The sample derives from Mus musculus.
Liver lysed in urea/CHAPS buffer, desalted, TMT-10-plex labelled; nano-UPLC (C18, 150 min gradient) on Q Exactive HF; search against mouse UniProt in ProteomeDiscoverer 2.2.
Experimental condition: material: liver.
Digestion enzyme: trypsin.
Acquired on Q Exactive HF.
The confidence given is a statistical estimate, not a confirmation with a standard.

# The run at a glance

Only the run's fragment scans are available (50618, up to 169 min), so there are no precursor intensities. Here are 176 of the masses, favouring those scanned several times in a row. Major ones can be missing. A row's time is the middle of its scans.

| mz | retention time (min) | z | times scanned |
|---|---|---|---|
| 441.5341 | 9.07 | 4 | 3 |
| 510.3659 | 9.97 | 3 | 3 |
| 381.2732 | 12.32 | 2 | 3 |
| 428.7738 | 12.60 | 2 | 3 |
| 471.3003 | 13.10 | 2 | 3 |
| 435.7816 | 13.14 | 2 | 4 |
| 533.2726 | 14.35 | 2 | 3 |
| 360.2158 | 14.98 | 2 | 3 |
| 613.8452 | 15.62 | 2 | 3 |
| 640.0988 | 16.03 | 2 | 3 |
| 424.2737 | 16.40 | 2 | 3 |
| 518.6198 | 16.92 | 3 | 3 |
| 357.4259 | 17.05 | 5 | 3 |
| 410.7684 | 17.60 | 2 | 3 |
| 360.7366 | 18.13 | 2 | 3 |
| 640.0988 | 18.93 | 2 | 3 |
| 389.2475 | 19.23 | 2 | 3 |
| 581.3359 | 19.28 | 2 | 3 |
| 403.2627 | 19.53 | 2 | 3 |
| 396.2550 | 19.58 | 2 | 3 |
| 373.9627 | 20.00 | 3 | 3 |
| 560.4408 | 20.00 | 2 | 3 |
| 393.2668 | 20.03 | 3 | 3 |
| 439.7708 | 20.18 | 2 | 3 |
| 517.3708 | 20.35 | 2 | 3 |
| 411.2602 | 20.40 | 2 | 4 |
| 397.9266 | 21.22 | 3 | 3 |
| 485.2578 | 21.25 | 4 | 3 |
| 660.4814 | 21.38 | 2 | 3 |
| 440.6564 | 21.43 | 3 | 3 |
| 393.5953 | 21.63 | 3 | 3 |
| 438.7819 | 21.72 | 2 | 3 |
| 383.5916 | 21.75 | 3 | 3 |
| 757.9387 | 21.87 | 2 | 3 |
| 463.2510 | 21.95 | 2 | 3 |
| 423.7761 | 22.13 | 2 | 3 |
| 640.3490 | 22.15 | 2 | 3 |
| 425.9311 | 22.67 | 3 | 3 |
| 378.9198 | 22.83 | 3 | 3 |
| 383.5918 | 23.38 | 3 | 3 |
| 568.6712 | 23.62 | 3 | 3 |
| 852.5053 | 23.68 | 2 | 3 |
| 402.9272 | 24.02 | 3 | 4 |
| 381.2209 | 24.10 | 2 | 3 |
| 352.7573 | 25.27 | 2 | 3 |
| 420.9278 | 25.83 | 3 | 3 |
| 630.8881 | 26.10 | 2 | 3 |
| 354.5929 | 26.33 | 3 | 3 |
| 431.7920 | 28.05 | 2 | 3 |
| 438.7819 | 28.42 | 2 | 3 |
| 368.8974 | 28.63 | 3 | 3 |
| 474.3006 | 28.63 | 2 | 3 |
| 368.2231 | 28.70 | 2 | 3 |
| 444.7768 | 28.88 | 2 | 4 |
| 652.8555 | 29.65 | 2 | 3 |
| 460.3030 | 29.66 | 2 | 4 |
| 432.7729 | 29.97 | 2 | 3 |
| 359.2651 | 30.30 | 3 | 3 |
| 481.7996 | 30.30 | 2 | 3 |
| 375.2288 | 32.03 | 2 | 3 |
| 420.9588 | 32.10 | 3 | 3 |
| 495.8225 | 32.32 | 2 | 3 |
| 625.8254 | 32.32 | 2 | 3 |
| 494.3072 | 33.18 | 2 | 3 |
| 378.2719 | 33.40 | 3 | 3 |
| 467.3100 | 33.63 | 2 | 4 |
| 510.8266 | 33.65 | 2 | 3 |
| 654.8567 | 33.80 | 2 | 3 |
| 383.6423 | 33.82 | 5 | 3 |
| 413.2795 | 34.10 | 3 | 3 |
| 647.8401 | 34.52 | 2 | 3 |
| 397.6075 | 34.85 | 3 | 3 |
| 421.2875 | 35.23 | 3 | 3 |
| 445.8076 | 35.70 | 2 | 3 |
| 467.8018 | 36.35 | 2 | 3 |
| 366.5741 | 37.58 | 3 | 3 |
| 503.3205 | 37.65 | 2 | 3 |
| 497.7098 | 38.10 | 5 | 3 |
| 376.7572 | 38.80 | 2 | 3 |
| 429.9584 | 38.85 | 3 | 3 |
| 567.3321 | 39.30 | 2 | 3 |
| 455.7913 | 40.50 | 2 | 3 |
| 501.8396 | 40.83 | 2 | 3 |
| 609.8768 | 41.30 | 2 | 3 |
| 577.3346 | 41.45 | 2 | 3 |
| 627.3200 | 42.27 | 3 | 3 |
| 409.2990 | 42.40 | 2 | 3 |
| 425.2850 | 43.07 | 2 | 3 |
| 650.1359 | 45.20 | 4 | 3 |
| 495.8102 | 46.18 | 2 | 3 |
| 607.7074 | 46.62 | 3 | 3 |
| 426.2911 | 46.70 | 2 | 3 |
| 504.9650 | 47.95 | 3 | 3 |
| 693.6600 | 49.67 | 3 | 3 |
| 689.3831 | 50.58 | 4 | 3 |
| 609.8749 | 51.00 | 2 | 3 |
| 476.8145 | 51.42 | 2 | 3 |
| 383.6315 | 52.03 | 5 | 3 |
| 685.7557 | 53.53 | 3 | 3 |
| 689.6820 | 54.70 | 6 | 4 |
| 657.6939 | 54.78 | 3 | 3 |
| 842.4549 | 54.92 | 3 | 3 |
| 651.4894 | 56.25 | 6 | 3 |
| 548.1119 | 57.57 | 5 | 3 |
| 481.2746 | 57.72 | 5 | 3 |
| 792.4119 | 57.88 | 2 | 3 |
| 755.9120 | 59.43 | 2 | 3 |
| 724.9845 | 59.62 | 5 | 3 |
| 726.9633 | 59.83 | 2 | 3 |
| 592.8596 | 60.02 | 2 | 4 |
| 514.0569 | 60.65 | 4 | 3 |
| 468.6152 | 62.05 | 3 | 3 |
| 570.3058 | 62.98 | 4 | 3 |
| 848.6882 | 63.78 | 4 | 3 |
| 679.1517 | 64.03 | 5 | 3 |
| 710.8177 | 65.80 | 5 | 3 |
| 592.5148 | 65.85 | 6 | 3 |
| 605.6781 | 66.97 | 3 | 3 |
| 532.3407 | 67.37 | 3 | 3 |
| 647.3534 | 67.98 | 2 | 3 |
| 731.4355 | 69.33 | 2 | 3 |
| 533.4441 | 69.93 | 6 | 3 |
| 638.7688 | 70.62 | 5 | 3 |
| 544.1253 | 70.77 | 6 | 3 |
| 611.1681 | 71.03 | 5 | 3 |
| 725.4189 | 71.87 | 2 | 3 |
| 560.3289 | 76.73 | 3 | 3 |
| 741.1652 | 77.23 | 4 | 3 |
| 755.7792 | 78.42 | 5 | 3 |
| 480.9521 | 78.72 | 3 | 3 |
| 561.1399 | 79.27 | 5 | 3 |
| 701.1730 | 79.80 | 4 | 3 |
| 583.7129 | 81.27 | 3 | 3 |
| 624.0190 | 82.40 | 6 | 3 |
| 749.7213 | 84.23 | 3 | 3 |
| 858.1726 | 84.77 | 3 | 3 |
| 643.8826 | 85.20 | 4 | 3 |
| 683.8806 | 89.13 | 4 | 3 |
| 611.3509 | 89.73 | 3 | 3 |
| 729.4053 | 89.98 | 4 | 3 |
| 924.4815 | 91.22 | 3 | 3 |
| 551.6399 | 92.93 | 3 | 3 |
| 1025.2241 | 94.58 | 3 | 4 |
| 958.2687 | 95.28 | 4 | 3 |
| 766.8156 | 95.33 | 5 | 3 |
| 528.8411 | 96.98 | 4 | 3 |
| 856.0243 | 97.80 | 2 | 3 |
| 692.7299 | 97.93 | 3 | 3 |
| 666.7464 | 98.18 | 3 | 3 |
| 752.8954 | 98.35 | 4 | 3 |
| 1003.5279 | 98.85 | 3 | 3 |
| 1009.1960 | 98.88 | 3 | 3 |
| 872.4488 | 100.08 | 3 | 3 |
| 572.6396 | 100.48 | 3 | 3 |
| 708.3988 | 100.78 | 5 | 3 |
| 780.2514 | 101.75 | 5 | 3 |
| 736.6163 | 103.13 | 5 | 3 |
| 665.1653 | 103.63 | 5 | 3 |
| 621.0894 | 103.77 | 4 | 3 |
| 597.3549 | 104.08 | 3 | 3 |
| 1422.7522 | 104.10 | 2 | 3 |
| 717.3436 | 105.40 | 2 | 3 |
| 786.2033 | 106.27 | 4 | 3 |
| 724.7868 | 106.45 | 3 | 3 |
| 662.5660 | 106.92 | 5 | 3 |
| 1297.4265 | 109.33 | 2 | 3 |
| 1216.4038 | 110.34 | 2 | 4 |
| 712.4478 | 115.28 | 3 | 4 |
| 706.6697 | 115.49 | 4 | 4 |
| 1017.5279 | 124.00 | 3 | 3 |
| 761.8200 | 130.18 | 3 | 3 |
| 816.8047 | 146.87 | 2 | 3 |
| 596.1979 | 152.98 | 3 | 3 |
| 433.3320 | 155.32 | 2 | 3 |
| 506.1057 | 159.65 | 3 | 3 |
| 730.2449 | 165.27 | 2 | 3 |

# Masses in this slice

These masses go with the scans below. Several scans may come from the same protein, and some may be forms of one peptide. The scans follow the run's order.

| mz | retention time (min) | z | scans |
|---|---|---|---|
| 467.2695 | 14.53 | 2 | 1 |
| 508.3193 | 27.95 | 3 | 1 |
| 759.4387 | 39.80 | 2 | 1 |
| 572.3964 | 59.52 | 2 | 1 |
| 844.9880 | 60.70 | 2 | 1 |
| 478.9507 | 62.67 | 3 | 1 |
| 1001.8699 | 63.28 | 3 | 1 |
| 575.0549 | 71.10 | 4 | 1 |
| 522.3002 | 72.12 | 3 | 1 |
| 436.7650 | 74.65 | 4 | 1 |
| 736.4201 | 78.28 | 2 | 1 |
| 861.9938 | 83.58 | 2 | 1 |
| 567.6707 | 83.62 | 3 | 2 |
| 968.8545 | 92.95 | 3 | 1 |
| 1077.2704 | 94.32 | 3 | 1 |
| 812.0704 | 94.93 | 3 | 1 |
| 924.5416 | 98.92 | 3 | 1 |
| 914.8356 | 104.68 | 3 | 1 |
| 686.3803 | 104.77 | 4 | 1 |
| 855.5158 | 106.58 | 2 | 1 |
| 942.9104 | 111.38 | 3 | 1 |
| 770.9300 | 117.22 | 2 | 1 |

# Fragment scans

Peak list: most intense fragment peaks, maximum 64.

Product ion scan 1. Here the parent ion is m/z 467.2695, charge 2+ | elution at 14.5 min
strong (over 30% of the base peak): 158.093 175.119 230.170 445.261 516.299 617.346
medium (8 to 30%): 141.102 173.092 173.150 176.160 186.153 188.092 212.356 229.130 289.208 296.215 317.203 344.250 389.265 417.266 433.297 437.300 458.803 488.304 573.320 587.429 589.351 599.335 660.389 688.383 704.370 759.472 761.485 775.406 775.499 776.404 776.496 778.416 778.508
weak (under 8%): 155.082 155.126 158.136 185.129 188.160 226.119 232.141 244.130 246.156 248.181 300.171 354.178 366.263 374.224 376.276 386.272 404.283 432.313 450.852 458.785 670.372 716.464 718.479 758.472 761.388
Identified fragments: 158.093 = y1-17 | 175.119 = y1 | 226.119 = AAT-18 internal | 229.130 = y2-17 | 230.170 = intact tag | 244.130 = AAT internal | 246.156 = y2 | 289.208 = a1 | 300.171 = y3-17 | 317.203 = b1 | 374.224 = b2 | 417.266 = a3 | 445.261 = b3 | 488.304 = a4 | 516.299 = b4 | 589.351 = a5 | 599.335 = b5-18 | 617.346 = b5 | 660.389 = a6 | 670.372 = b6-18 | 688.383 = b6
Sequences that fit:
1. (+229.16)-SGAATAAR [confident]
From: Heparin binding growth factor (Hdgf, A0AA74KSY4)

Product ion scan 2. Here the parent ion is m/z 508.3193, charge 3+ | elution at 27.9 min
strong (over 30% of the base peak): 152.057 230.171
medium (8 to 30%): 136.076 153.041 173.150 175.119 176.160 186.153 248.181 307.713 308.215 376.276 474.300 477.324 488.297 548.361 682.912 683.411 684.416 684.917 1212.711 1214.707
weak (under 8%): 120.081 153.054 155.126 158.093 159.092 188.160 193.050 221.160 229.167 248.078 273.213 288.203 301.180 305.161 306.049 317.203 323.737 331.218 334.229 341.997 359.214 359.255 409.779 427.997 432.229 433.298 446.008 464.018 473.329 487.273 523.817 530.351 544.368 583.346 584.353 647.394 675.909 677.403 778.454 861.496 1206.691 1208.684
Identified fragments: 230.171 = intact tag | 317.203 = b1 | 376.276 = y1 | 477.324 = y2 | 488.297 = b5^2 | 523.817 = b6^2 | 530.351 = y3-18 | 548.361 = y3 | 677.403 = y4 | 778.454 = y5
Sequences that fit:
1. (+229.16)-SK(+229.16)ATEATK(+229.16) [fairly confident]
From: Estradiol 17 beta-dehydrogenase 5 (Akr1c6, P70694)

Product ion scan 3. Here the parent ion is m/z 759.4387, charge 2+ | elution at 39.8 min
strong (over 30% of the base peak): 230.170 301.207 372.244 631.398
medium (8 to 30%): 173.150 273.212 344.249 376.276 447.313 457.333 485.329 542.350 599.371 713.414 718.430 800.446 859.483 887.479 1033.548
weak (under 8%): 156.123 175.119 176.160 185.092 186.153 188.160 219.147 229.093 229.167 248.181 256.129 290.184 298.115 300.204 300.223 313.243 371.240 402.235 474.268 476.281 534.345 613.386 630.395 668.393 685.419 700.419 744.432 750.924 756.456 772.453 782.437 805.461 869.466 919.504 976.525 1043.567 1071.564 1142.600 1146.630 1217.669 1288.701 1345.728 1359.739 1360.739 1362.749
Identified fragments: 185.092 = SP internal | 229.093 = GGN internal | 230.170 = intact tag | 256.129 = PSA internal | 273.212 = a1 | 301.207 = b1 | 344.249 = a2 | 372.244 = b2 | 376.276 = y1 | 447.313 = y2 | 457.333 = a3 | 485.329 = b3 | 534.345 = y3 | 542.350 = b4 | 599.371 = b5 | 613.386 = y4-18 | 631.398 = y4 | 685.419 = a6 | 700.419 = y5-18 | 713.414 = b6 | 718.430 = y5 | 750.924 = parent-17^2 | 772.453 = a7 | 782.437 = b7-18 | 800.446 = b7 | 805.461 = y6 | 859.483 = a8 | 869.466 = b8-18 | 887.479 = b8 | 919.504 = y7 | 976.525 = y8 | 1033.548 = y9 | 1043.567 = a10 | 1071.564 = b10 | 1142.600 = b11 | 1146.630 = y10 | 1217.669 = y11
Sequences that fit:
1. (+229.16)-AALGGNSSPSAK(+229.16) [confident]
From: Large ribosomal subunit protein P2 (Rplp2, P99027)

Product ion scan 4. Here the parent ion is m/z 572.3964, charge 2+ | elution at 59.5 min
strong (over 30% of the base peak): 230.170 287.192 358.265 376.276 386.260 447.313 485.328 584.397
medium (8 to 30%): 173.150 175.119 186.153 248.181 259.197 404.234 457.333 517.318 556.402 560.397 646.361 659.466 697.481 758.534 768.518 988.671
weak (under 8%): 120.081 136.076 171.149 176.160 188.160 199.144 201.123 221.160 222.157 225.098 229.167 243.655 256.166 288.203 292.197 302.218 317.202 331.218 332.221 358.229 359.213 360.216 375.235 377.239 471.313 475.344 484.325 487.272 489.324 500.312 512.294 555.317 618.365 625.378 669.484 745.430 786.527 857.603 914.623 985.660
Identified fragments: 171.149 = VV-28 internal | 199.144 = VV internal | 230.170 = intact tag | 259.197 = a1 | 287.192 = b1 | 358.265 = a2 | 376.276 = y1 | 386.260 = b2 | 447.313 = y2 | 457.333 = a3 | 485.328 = b3 | 556.402 = a4 | 560.397 = y3 | 584.397 = b4 | 659.466 = y4 | 669.484 = a5 | 697.481 = b5 | 758.534 = y5 | 768.518 = b6 | 857.603 = y6
Sequences that fit:
1. (+229.16)-GVVVLAK(+229.16) [confident]
From: Estradiol 17 beta-dehydrogenase 5 (Akr1c6, P70694)

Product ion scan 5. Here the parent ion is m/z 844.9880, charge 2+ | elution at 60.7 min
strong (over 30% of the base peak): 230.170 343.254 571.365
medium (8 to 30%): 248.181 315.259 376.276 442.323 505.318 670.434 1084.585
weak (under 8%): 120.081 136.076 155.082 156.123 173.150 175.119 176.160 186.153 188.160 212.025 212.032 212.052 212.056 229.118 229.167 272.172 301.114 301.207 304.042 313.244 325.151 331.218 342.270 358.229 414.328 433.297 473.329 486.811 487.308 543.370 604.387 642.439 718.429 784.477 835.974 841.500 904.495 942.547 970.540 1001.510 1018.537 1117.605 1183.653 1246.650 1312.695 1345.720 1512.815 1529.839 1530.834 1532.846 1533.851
Identified fragments: nothing assigned
Sequences that fit: no peptide assigned

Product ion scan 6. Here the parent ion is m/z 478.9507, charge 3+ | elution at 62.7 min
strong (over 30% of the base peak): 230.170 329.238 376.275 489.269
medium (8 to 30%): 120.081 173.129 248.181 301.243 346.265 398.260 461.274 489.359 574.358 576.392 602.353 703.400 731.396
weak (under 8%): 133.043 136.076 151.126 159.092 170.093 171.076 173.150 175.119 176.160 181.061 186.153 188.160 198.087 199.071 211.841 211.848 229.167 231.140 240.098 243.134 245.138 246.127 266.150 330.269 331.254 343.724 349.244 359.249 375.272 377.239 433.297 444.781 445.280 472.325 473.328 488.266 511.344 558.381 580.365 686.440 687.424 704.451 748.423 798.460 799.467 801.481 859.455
Identified fragments: 133.043 = imm C(cam) | 230.170 = intact tag | 243.134 = LE internal | 301.243 = a1 | 329.238 = b1 | 343.724 = y4-18^2 | 359.249 = y1-17 | 376.275 = y1 | 461.274 = a2 | 489.269 = b2 | 489.359 = y2 | 558.381 = y3-18 | 574.358 = a3 | 576.392 = y3 | 602.353 = b3 | 686.440 = y4-18 | 687.424 = y4-17 | 703.400 = a4 | 704.451 = y4 | 731.396 = b4 | 859.455 = b5
Sequences that fit:
1. (+229.16)-VC(+57.02)LEQSLK(+229.16) [confident]
From: Estradiol 17 beta-dehydrogenase 5 (Akr1c6, P70694)

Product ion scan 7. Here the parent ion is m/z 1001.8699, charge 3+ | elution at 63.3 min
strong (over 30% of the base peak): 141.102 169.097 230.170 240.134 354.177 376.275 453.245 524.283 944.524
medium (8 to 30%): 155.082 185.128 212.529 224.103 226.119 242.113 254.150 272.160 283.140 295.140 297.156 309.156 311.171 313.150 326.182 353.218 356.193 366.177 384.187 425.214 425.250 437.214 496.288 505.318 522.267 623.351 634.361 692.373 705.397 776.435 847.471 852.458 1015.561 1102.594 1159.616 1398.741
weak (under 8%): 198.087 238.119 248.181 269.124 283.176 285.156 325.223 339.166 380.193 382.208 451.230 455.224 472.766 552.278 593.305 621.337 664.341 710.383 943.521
Identified fragments: 185.128 = b2 | 224.103 = PGS-18 internal | 226.119 = PAG internal | 230.170 = intact tag | 240.134 = AAP internal | 242.113 = PGS internal | 254.150 = b3-18 | 272.160 = b3 | 283.140 = PAGG internal | 285.156 = GGAV internal | 297.156 = AAPG internal | 311.171 = AAPA internal | 313.150 = APGS internal | 353.218 = b4-18 | 354.177 = PAGGA internal | 376.275 = y1 | 384.187 = PGSAA internal | 453.245 = PAGGAV internal | 455.224 = PAAGSA internal | 472.766 = y7^2 | 505.318 = y2 | 634.361 = y3 | 705.397 = y4 | 776.435 = y5 | 847.471 = y6 | 944.524 = y7 | 1015.561 = y8 | 1102.594 = y9 | 1159.616 = y10 | 1398.741 = y13
Sequences that fit:
1. LASVPAGGAVAVSAAPGSAAPAAGSAPAAAEEK(+229.16) [fairly confident]
From: Large ribosomal subunit protein P2 (Rplp2, P99027)

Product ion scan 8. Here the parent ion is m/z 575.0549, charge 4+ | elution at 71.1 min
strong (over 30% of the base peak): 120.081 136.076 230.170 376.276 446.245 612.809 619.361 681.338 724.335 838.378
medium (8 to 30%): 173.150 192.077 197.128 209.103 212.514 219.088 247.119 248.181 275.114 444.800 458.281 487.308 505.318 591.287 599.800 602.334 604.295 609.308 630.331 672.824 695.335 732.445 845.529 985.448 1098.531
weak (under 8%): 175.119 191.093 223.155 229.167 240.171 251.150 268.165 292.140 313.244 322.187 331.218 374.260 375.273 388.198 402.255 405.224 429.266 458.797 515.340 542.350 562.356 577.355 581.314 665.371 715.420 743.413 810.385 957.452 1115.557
Identified fragments: nothing assigned
Sequences that fit: no peptide assigned

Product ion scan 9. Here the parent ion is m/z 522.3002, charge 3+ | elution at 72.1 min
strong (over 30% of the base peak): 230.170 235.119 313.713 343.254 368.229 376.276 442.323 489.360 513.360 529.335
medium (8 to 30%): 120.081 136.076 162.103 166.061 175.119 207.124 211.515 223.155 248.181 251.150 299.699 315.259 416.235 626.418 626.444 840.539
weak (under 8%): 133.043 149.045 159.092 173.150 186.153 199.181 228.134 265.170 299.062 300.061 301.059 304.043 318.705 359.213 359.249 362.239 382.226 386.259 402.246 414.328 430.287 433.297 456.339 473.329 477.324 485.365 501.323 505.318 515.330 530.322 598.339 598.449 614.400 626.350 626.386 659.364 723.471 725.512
Identified fragments: nothing assigned
Sequences that fit: no reliable match

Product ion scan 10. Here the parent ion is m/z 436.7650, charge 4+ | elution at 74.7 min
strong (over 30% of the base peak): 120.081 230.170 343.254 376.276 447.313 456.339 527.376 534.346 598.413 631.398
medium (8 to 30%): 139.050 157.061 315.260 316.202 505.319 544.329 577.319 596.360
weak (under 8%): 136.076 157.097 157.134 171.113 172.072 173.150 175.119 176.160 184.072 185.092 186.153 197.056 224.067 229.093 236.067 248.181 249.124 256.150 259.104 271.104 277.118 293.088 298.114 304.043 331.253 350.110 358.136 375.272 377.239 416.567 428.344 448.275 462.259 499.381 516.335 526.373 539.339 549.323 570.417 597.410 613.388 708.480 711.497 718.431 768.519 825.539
Against scan 3, the neutral mass is about 226.17 Da heavier. Recurring here: that scan's y1, y2, y3, y4 and y5. Moved by the same mass: that scan's b1 to 527.376 (b3 here), b2 to 598.413 (b4 here), b3 to 711.497 (b5 here), b4 to 768.519 (b6 here), b5 to 825.539 (b7 here).
Identified fragments: 157.097 = SP-28 internal | 171.113 = LG internal | 172.072 = GN internal | 185.092 = SP internal | 229.093 = GGN internal | 230.170 = intact tag | 259.104 = GNS internal | 315.260 = a1 | 316.202 = y4^2 | 343.254 = b1 | 376.276 = y1 | 428.344 = a2 | 447.313 = y2 | 456.339 = b2 | 499.381 = a3 | 516.335 = y3-18 | 527.376 = b3 | 534.346 = y3 | 570.417 = a4 | 598.413 = b4 | 613.388 = y4-18 | 631.398 = y4 | 711.497 = b5 | 718.431 = y5 | 768.519 = b6 | 825.539 = b7
Sequences that fit:
1. (+229.16)-LLAALGGNSSPSAK(+229.16) [confident]
From: Large ribosomal subunit protein P2 (Rplp2, P99027)

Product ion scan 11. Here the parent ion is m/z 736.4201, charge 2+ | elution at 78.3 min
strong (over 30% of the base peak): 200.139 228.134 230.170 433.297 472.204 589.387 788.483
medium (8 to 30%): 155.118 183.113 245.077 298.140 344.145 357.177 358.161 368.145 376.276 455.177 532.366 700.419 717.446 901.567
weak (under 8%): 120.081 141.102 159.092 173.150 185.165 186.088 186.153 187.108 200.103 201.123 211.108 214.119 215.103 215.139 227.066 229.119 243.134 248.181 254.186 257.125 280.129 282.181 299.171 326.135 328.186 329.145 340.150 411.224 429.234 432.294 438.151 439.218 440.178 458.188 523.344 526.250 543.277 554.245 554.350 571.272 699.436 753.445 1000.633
Identified fragments: 186.088 = QG internal | 187.108 = DV-28 internal | 200.103 = AQ internal | 200.139 = a2 | 211.108 = b2-17 | 214.119 = GVG internal | 215.103 = DV internal | 215.139 = IE-28 internal | 227.066 = ED-18 internal | 228.134 = b2 | 230.170 = intact tag | 243.134 = IE internal | 245.077 = ED internal | 257.125 = AQG internal | 326.135 = EDV-18 internal | 328.186 = DVI internal | 340.150 = b3-17 | 344.145 = EDV internal | 357.177 = b3 | 358.161 = IED internal | 376.276 = y1 | 433.297 = y2 | 455.177 = b4-17 | 472.204 = b4 | 532.366 = y3 | 543.277 = a5 | 554.245 = b5-17 | 571.272 = b5 | 589.387 = y4 | 700.419 = y5-17 | 717.446 = y5 | 788.483 = y6 | 901.567 = y7 | 1000.633 = y8
Sequences that fit:
1. NIEDVIAQGVGK(+229.16) [confident]
From: Large ribosomal subunit protein P2 (Rplp2, P99027)

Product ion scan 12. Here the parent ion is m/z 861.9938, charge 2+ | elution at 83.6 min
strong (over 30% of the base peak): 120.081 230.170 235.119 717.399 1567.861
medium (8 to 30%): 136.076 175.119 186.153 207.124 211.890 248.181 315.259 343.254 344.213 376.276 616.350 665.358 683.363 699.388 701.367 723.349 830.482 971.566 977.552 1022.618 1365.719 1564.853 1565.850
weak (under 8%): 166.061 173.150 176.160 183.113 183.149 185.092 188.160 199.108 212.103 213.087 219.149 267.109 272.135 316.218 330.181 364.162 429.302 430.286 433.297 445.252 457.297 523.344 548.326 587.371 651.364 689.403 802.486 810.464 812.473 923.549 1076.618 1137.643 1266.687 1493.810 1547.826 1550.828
Identified fragments: nothing assigned
Sequences that fit: no confident match

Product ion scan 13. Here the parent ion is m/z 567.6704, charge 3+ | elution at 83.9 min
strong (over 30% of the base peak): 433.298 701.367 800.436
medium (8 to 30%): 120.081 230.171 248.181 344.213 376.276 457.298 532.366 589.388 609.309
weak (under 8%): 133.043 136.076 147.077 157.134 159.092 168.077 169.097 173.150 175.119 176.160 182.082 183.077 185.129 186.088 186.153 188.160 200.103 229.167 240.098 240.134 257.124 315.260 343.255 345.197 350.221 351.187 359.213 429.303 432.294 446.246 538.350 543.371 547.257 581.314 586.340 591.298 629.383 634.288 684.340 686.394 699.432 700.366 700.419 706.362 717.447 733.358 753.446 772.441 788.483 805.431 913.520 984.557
Against scan 11, this peptide measures about 229.16 Da heavier. Shared peaks include that scan's y1, y2, y3, y4, y5 and y6. Moved by the same mass: scan 11's b2 to 457.298, b3 to 586.340, b4 to 701.367, b5 to 800.436.
Identified fragments: 157.134 = IA-28 internal | 185.129 = IA internal | 186.088 = QG internal | 200.103 = AQ internal | 230.171 = intact tag | 257.124 = AQG internal | 344.213 = b1 | 376.276 = y1 | 429.303 = a2 | 433.298 = y2 | 457.298 = b2 | 532.366 = y3 | 586.340 = b3 | 589.388 = y4 | 684.340 = b4-17 | 700.419 = y5-17 | 701.367 = b4 | 717.447 = y5 | 772.441 = a5 | 788.483 = y6 | 800.436 = b5 | 913.520 = b6 | 984.557 = b7
Sequences that fit:
1. (+229.16)-NIEDVIAQGVGK(+229.16) [confident]
From: Large ribosomal subunit protein P2 (Rplp2, P99027)

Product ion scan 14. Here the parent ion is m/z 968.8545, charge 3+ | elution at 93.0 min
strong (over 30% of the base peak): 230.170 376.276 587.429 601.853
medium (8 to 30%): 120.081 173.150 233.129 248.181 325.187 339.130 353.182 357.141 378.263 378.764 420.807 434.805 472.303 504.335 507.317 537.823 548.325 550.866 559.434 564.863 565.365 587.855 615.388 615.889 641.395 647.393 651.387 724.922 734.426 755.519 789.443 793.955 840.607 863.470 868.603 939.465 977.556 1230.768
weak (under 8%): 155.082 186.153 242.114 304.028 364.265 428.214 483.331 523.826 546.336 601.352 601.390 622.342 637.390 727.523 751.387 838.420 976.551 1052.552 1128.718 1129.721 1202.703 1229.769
Identified fragments: 120.081 = imm F | 230.170 = intact tag | 376.276 = y1 | 472.303 = b4^2 | 507.317 = y2 | 537.823 = b5^2 | 601.352 = K(+229.16)EN internal | 601.853 = b6^2 | 622.342 = y3 | 651.387 = b7^2 | 724.922 = b8^2 | 751.387 = y4 | 789.443 = b9^2 | 838.420 = y5 | 939.465 = y6 | 1052.552 = y7 | 1202.703 = b6
Sequences that fit:
1. (+229.16)-IK(+229.16)ENMQVFEFQLTSEDMK(+229.16) [confident]
From: Estradiol 17 beta-dehydrogenase 5 (Akr1c6, P70694)
Another precursor seems to contribute: (+229.16)-K(+229.16)PALPYTPGSDVAGIIESVGDK(+229.16)/3 at m/z 967.89, with 548.325 = y3 | 647.393 = y4 | 734.426 = y5 | 755.519 = b3 | 863.470 = y6 | 868.603 = b4 | 976.551 = y7 | 1128.718 = b6 | 1229.769 = b7

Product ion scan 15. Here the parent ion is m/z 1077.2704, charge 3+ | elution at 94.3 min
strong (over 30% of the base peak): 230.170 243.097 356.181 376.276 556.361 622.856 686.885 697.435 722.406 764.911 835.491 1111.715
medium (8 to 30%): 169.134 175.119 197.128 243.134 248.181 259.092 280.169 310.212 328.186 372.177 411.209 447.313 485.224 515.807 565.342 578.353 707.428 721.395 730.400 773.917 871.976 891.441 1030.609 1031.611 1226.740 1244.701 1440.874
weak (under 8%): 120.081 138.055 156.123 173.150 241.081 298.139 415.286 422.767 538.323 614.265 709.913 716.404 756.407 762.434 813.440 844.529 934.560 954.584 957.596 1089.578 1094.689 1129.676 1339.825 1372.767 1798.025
Identified fragments: 230.170 = intact tag | 310.212 = PVL internal | 376.276 = y1 | 422.767 = b3^2 | 447.313 = y2 | 515.807 = b4^2 | 538.323 = PVLLD internal | 565.342 = b5^2 | 578.353 = y3 | 622.856 = b6^2 | 686.885 = b7^2 | 721.395 = b8-18^2 | 722.406 = y5 | 730.400 = b8^2 | 764.911 = b9-18^2 | 773.917 = b9^2 | 813.440 = b10-18^2 | 835.491 = y6 | 844.529 = b3 | 871.976 = b11^2 | 934.560 = y7 | 1030.609 = b4 | 1031.611 = y8 | 1129.676 = b5 | 1244.701 = b6 | 1372.767 = b7
Sequences that fit:
1. (+229.16)-EK(+229.16)QWVDQSSPVLLDNPVLGSMAK(+229.16) with an M+1 precursor [confident]
From: Estradiol 17 beta-dehydrogenase 5 (Akr1c6, P70694)

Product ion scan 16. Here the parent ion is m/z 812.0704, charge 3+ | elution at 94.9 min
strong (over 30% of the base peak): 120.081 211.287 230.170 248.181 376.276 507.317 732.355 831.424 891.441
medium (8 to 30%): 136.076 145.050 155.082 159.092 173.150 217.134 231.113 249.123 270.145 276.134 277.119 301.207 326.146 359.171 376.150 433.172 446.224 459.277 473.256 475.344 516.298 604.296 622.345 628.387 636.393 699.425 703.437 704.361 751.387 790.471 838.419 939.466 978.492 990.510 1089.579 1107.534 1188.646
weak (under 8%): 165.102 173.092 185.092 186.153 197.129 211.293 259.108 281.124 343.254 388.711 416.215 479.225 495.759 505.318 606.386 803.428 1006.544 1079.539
Compared with scan 14, the neutral mass is about 470.35 Da lighter. The peaks in common include scan 14's y1, y2, y3, y4, y5 and y6. Moved by the same mass: that scan's b6 to 732.355 (b4 here).
Identified fragments: 120.081 = imm F | 230.170 = intact tag | 376.276 = y1 | 473.256 = b2 | 507.317 = y2 | 604.296 = b3 | 622.345 = y3 | 704.361 = a4 | 732.355 = b4 | 751.387 = y4 | 803.428 = a5 | 831.424 = b5 | 838.419 = y5 | 939.466 = y6 | 978.492 = b6 | 1079.539 = a7 | 1107.534 = b7
Sequences that fit:
1. (+229.16)-ENMQVFEFQLTSEDMK(+229.16) [confident]
From: Estradiol 17 beta-dehydrogenase 5 (Akr1c6, P70694)

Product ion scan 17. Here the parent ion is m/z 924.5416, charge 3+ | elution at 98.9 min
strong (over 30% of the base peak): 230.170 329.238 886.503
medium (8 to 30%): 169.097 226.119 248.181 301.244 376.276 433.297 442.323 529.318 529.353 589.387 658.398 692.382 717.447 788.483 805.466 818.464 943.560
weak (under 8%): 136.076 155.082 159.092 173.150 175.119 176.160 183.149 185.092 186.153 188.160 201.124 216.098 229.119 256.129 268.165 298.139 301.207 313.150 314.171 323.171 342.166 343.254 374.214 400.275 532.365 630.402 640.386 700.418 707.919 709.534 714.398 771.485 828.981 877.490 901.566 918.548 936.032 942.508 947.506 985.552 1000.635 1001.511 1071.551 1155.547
Relative to scan 13, the neutral mass is about 1070.61 Da heavier. Recurring here: that scan's y1, y2, y3, y4, y5 and y6.
Identified fragments: 201.124 = IS internal | 229.119 = LN(+0.98) internal | 230.170 = intact tag | 301.244 = a1 | 329.238 = b1 | 376.276 = y1 | 433.297 = y2 | 442.323 = b2 | 529.353 = b3 | 532.365 = y3 | 589.387 = y4 | 630.402 = a4 | 640.386 = b4-18 | 658.398 = b4 | 700.418 = y5-17 | 707.919 = b9^2 | 717.447 = y5 | 771.485 = b5 | 788.483 = y6 | 828.981 = b11^2 | 877.490 = b12-18^2 | 886.503 = b6 | 901.566 = y7 | 936.032 = b13^2 | 943.560 = y14^2 | 1000.635 = y8
Sequences that fit:
1. (+229.16)-VISELN(+0.98)GK(+229.16)NIEDVIAQGVGK(+229.16) [fairly confident]
From: Large ribosomal subunit protein P2 (Rplp2, P99027)

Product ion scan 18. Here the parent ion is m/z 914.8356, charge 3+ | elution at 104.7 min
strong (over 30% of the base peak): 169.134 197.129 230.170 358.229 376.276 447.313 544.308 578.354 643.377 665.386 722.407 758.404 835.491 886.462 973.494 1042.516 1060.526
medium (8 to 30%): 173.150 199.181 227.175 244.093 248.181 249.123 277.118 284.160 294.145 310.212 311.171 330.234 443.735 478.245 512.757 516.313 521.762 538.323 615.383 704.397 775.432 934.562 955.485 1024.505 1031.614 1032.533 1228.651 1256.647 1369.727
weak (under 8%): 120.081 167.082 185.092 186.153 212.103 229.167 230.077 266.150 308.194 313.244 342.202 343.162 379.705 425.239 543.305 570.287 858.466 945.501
Identified fragments: 167.082 = SP-18 internal | 169.134 = PV-28 internal | 185.092 = SP internal | 197.129 = PV internal | 199.181 = LL-28 internal | 212.103 = NP internal | 227.175 = LL internal | 230.077 = DN internal | 230.170 = intact tag | 244.093 = DQ internal | 266.150 = SPV-18 internal | 284.160 = SPV internal | 310.212 = PVL internal | 311.171 = NPV internal | 330.234 = a1 | 342.202 = LLD internal | 343.162 = VDQ internal | 358.229 = b1 | 376.276 = y1 | 447.313 = y2 | 516.313 = y8^2 | 538.323 = PVLLD internal | 544.308 = b2 | 578.354 = y3 | 615.383 = a3 | 643.377 = b3 | 665.386 = y4 | 704.397 = y5-18 | 722.407 = y5 | 758.404 = b4 | 835.491 = y6 | 858.466 = a5 | 886.462 = b5 | 934.562 = y7 | 945.501 = a6 | 955.485 = b6-18 | 973.494 = b6 | 1031.614 = y8 | 1032.533 = a7 | 1042.516 = b7-18 | 1060.526 = b7 | 1228.651 = a9 | 1256.647 = b9 | 1369.727 = b10
Sequences that fit:
1. (+229.16)-QWVDQSSPVLLDNPVLGSMAK(+229.16) [confident]
From: Estradiol 17 beta-dehydrogenase 5 (Akr1c6, P70694)

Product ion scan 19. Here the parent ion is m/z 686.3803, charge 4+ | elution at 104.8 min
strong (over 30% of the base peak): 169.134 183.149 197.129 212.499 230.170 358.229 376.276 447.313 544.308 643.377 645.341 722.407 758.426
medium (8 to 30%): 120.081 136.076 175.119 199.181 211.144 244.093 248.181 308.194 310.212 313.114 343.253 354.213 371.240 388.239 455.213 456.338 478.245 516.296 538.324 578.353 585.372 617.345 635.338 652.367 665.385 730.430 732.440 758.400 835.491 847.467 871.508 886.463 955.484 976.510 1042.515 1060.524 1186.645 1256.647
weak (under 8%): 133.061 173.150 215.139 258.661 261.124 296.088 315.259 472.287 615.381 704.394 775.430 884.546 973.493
Same neutral mass as scan 18, in a different charge state and at about the same time. Shared peaks include scan 18's b7, b9, y1, y2, y3, y4, y5 and y6.
Identified fragments: 230.170 = intact tag | 310.212 = PVL internal | 358.229 = b1 | 376.276 = y1 | 447.313 = y2 | 538.324 = PVLLD internal | 544.308 = b2 | 578.353 = y3 | 615.381 = a3 | 643.377 = b3 | 652.367 = PVLLDN internal | 665.385 = y4 | 704.394 = y5-18 | 722.407 = y5 | 758.400 = b4 | 835.491 = y6 | 886.463 = b5 | 955.484 = b6-18 | 973.493 = b6 | 1042.515 = b7-18 | 1060.524 = b7 | 1256.647 = b9
Sequences that fit:
1. (+229.16)-QWVDQSSPVLLDNPVLGSMAK(+229.16) [confident]
From: Estradiol 17 beta-dehydrogenase 5 (Akr1c6, P70694)
Another precursor seems to contribute: (+229.16)-ASQELIPIEDFITPVR/3 at m/z 686.39, with 175.119 = y1 | 371.240 = y3 | 388.239 = b2 | 472.287 = y4 | 516.296 = b3 | 585.372 = y5 | 645.341 = b4 | 732.440 = y6 | 758.426 = b5 | 847.467 = y7 | 871.508 = b6 | 976.510 = y8 | 1186.645 = y10

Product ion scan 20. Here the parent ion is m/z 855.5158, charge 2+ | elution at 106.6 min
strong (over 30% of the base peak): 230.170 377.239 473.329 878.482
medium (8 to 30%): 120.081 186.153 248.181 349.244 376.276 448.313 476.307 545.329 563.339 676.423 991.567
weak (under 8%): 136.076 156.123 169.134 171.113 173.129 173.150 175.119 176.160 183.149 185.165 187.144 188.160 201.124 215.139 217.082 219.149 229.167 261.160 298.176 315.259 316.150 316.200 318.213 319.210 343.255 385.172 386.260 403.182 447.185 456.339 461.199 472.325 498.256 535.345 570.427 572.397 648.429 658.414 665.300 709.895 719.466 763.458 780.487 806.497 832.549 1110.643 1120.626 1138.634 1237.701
Identified fragments: 120.081 = imm F | 173.129 = SI-28 internal | 201.124 = SI internal | 230.170 = intact tag | 261.160 = LF internal | 316.150 = ISD internal | 349.244 = a1 | 376.276 = y1 | 377.239 = b1 | 403.182 = SISD internal | 448.313 = a2 | 473.329 = y2 | 476.307 = b2 | 535.345 = a3 | 545.329 = b3-18 | 563.339 = b3 | 572.397 = y3 | 648.429 = a4 | 658.414 = b4-18 | 676.423 = b4 | 719.466 = y4 | 763.458 = b5 | 832.549 = y5 | 878.482 = b6 | 991.567 = b7 | 1110.643 = a8 | 1120.626 = b8-18 | 1138.634 = b8 | 1237.701 = b9
Sequences that fit:
1. (+229.16)-FVSISDLFVPK(+229.16) [confident]
From: Rab GDP dissociation inhibitor beta (Gdi2, Q61598)

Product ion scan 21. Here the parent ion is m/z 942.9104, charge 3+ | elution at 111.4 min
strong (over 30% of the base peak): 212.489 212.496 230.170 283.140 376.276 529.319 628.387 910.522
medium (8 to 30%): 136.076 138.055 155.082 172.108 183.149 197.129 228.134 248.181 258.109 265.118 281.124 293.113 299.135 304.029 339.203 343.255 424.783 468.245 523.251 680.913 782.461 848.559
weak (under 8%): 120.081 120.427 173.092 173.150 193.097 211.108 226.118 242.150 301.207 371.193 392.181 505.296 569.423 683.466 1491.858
Identified fragments: nothing assigned
Sequences that fit: unknown

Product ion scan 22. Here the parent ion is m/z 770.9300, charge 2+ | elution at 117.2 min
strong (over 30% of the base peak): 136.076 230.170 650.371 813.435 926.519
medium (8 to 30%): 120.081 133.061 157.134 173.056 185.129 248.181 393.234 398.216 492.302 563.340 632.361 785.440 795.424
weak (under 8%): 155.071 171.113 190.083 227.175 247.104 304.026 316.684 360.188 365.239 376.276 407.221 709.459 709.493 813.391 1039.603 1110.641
Identified fragments: 133.061 = y1 | 136.076 = imm Y | 157.134 = LA-28 internal | 171.113 = VA internal | 173.056 = y2-17 | 185.129 = LA internal | 190.083 = y2 | 227.175 = LL internal | 230.170 = intact tag | 247.104 = y3 | 360.188 = y4 | 365.239 = a1 | 393.234 = b1 | 492.302 = b2 | 563.340 = b3 | 632.361 = b4-18 | 650.371 = b4 | 785.440 = a5 | 795.424 = b5-18 | 813.435 = b5 | 926.519 = b6 | 1039.603 = b7 | 1110.641 = b8
Sequences that fit:
1. (+229.16)-YVASYLLAALGGN [confident]
From: Large ribosomal subunit protein P2 (Rplp2, P99027)

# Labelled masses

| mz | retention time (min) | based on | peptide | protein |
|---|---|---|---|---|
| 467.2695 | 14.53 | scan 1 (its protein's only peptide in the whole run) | (+229.16)-SGAATAAR | Hdgf (rests on one peptide) |
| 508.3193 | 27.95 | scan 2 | (+229.16)-SK(+229.16)ATEATK(+229.16) | Akr1c6 |
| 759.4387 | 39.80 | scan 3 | (+229.16)-AALGGNSSPSAK(+229.16) | Rplp2 |
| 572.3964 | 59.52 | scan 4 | (+229.16)-GVVVLAK(+229.16) | Akr1c6 |
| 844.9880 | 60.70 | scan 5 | no label | - |
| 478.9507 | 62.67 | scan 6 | (+229.16)-VC(+57.02)LEQSLK(+229.16) | Akr1c6 |
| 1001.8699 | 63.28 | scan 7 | LASVPAGGAVAVSAAPGSAAPAAGSAPAAAEEK(+229.16) | Rplp2 |
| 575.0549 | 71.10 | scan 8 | no label | - |
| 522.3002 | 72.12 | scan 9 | no label | - |
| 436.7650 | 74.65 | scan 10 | (+229.16)-LLAALGGNSSPSAK(+229.16) | Rplp2 |
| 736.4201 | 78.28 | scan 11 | NIEDVIAQGVGK(+229.16) | Rplp2 |
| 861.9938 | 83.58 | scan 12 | no label | - |
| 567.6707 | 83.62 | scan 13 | (+229.16)-NIEDVIAQGVGK(+229.16) | Rplp2 |
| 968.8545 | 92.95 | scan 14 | (+229.16)-IK(+229.16)ENMQVFEFQLTSEDMK(+229.16) | Akr1c6 |
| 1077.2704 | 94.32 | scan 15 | (+229.16)-EK(+229.16)QWVDQSSPVLLDNPVLGSMAK(+229.16) with an M+1 precursor | Akr1c6 |
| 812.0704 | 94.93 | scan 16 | (+229.16)-ENMQVFEFQLTSEDMK(+229.16) | Akr1c6 |
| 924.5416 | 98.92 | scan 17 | (+229.16)-VISELN(+0.98)GK(+229.16)NIEDVIAQGVGK(+229.16) | Rplp2 |
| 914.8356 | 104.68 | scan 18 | (+229.16)-QWVDQSSPVLLDNPVLGSMAK(+229.16) | Akr1c6 |
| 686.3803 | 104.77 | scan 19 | (+229.16)-QWVDQSSPVLLDNPVLGSMAK(+229.16) | Akr1c6 |
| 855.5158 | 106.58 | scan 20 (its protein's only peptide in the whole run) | (+229.16)-FVSISDLFVPK(+229.16) | Gdi2 (rests on one peptide) |
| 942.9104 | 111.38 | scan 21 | no label | - |
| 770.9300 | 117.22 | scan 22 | (+229.16)-YVASYLLAALGGN | Rplp2 |

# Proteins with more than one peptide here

- Scans 2, 4, 6, 14, 15, 16, 18 and 19: 7 peptides of Estradiol 17 beta-dehydrogenase 5 (Akr1c6, P70694). These scans cover residues 32-39, 97-104, 224-246, 264-270 and 277-294 of its 323 residues.
- Scans 3, 7, 10, 11, 13, 17 and 22: 6 peptides of Large ribosomal subunit protein P2 (Rplp2, P99027). These scans cover residues 3-21 and 42-94 of its 115 residues.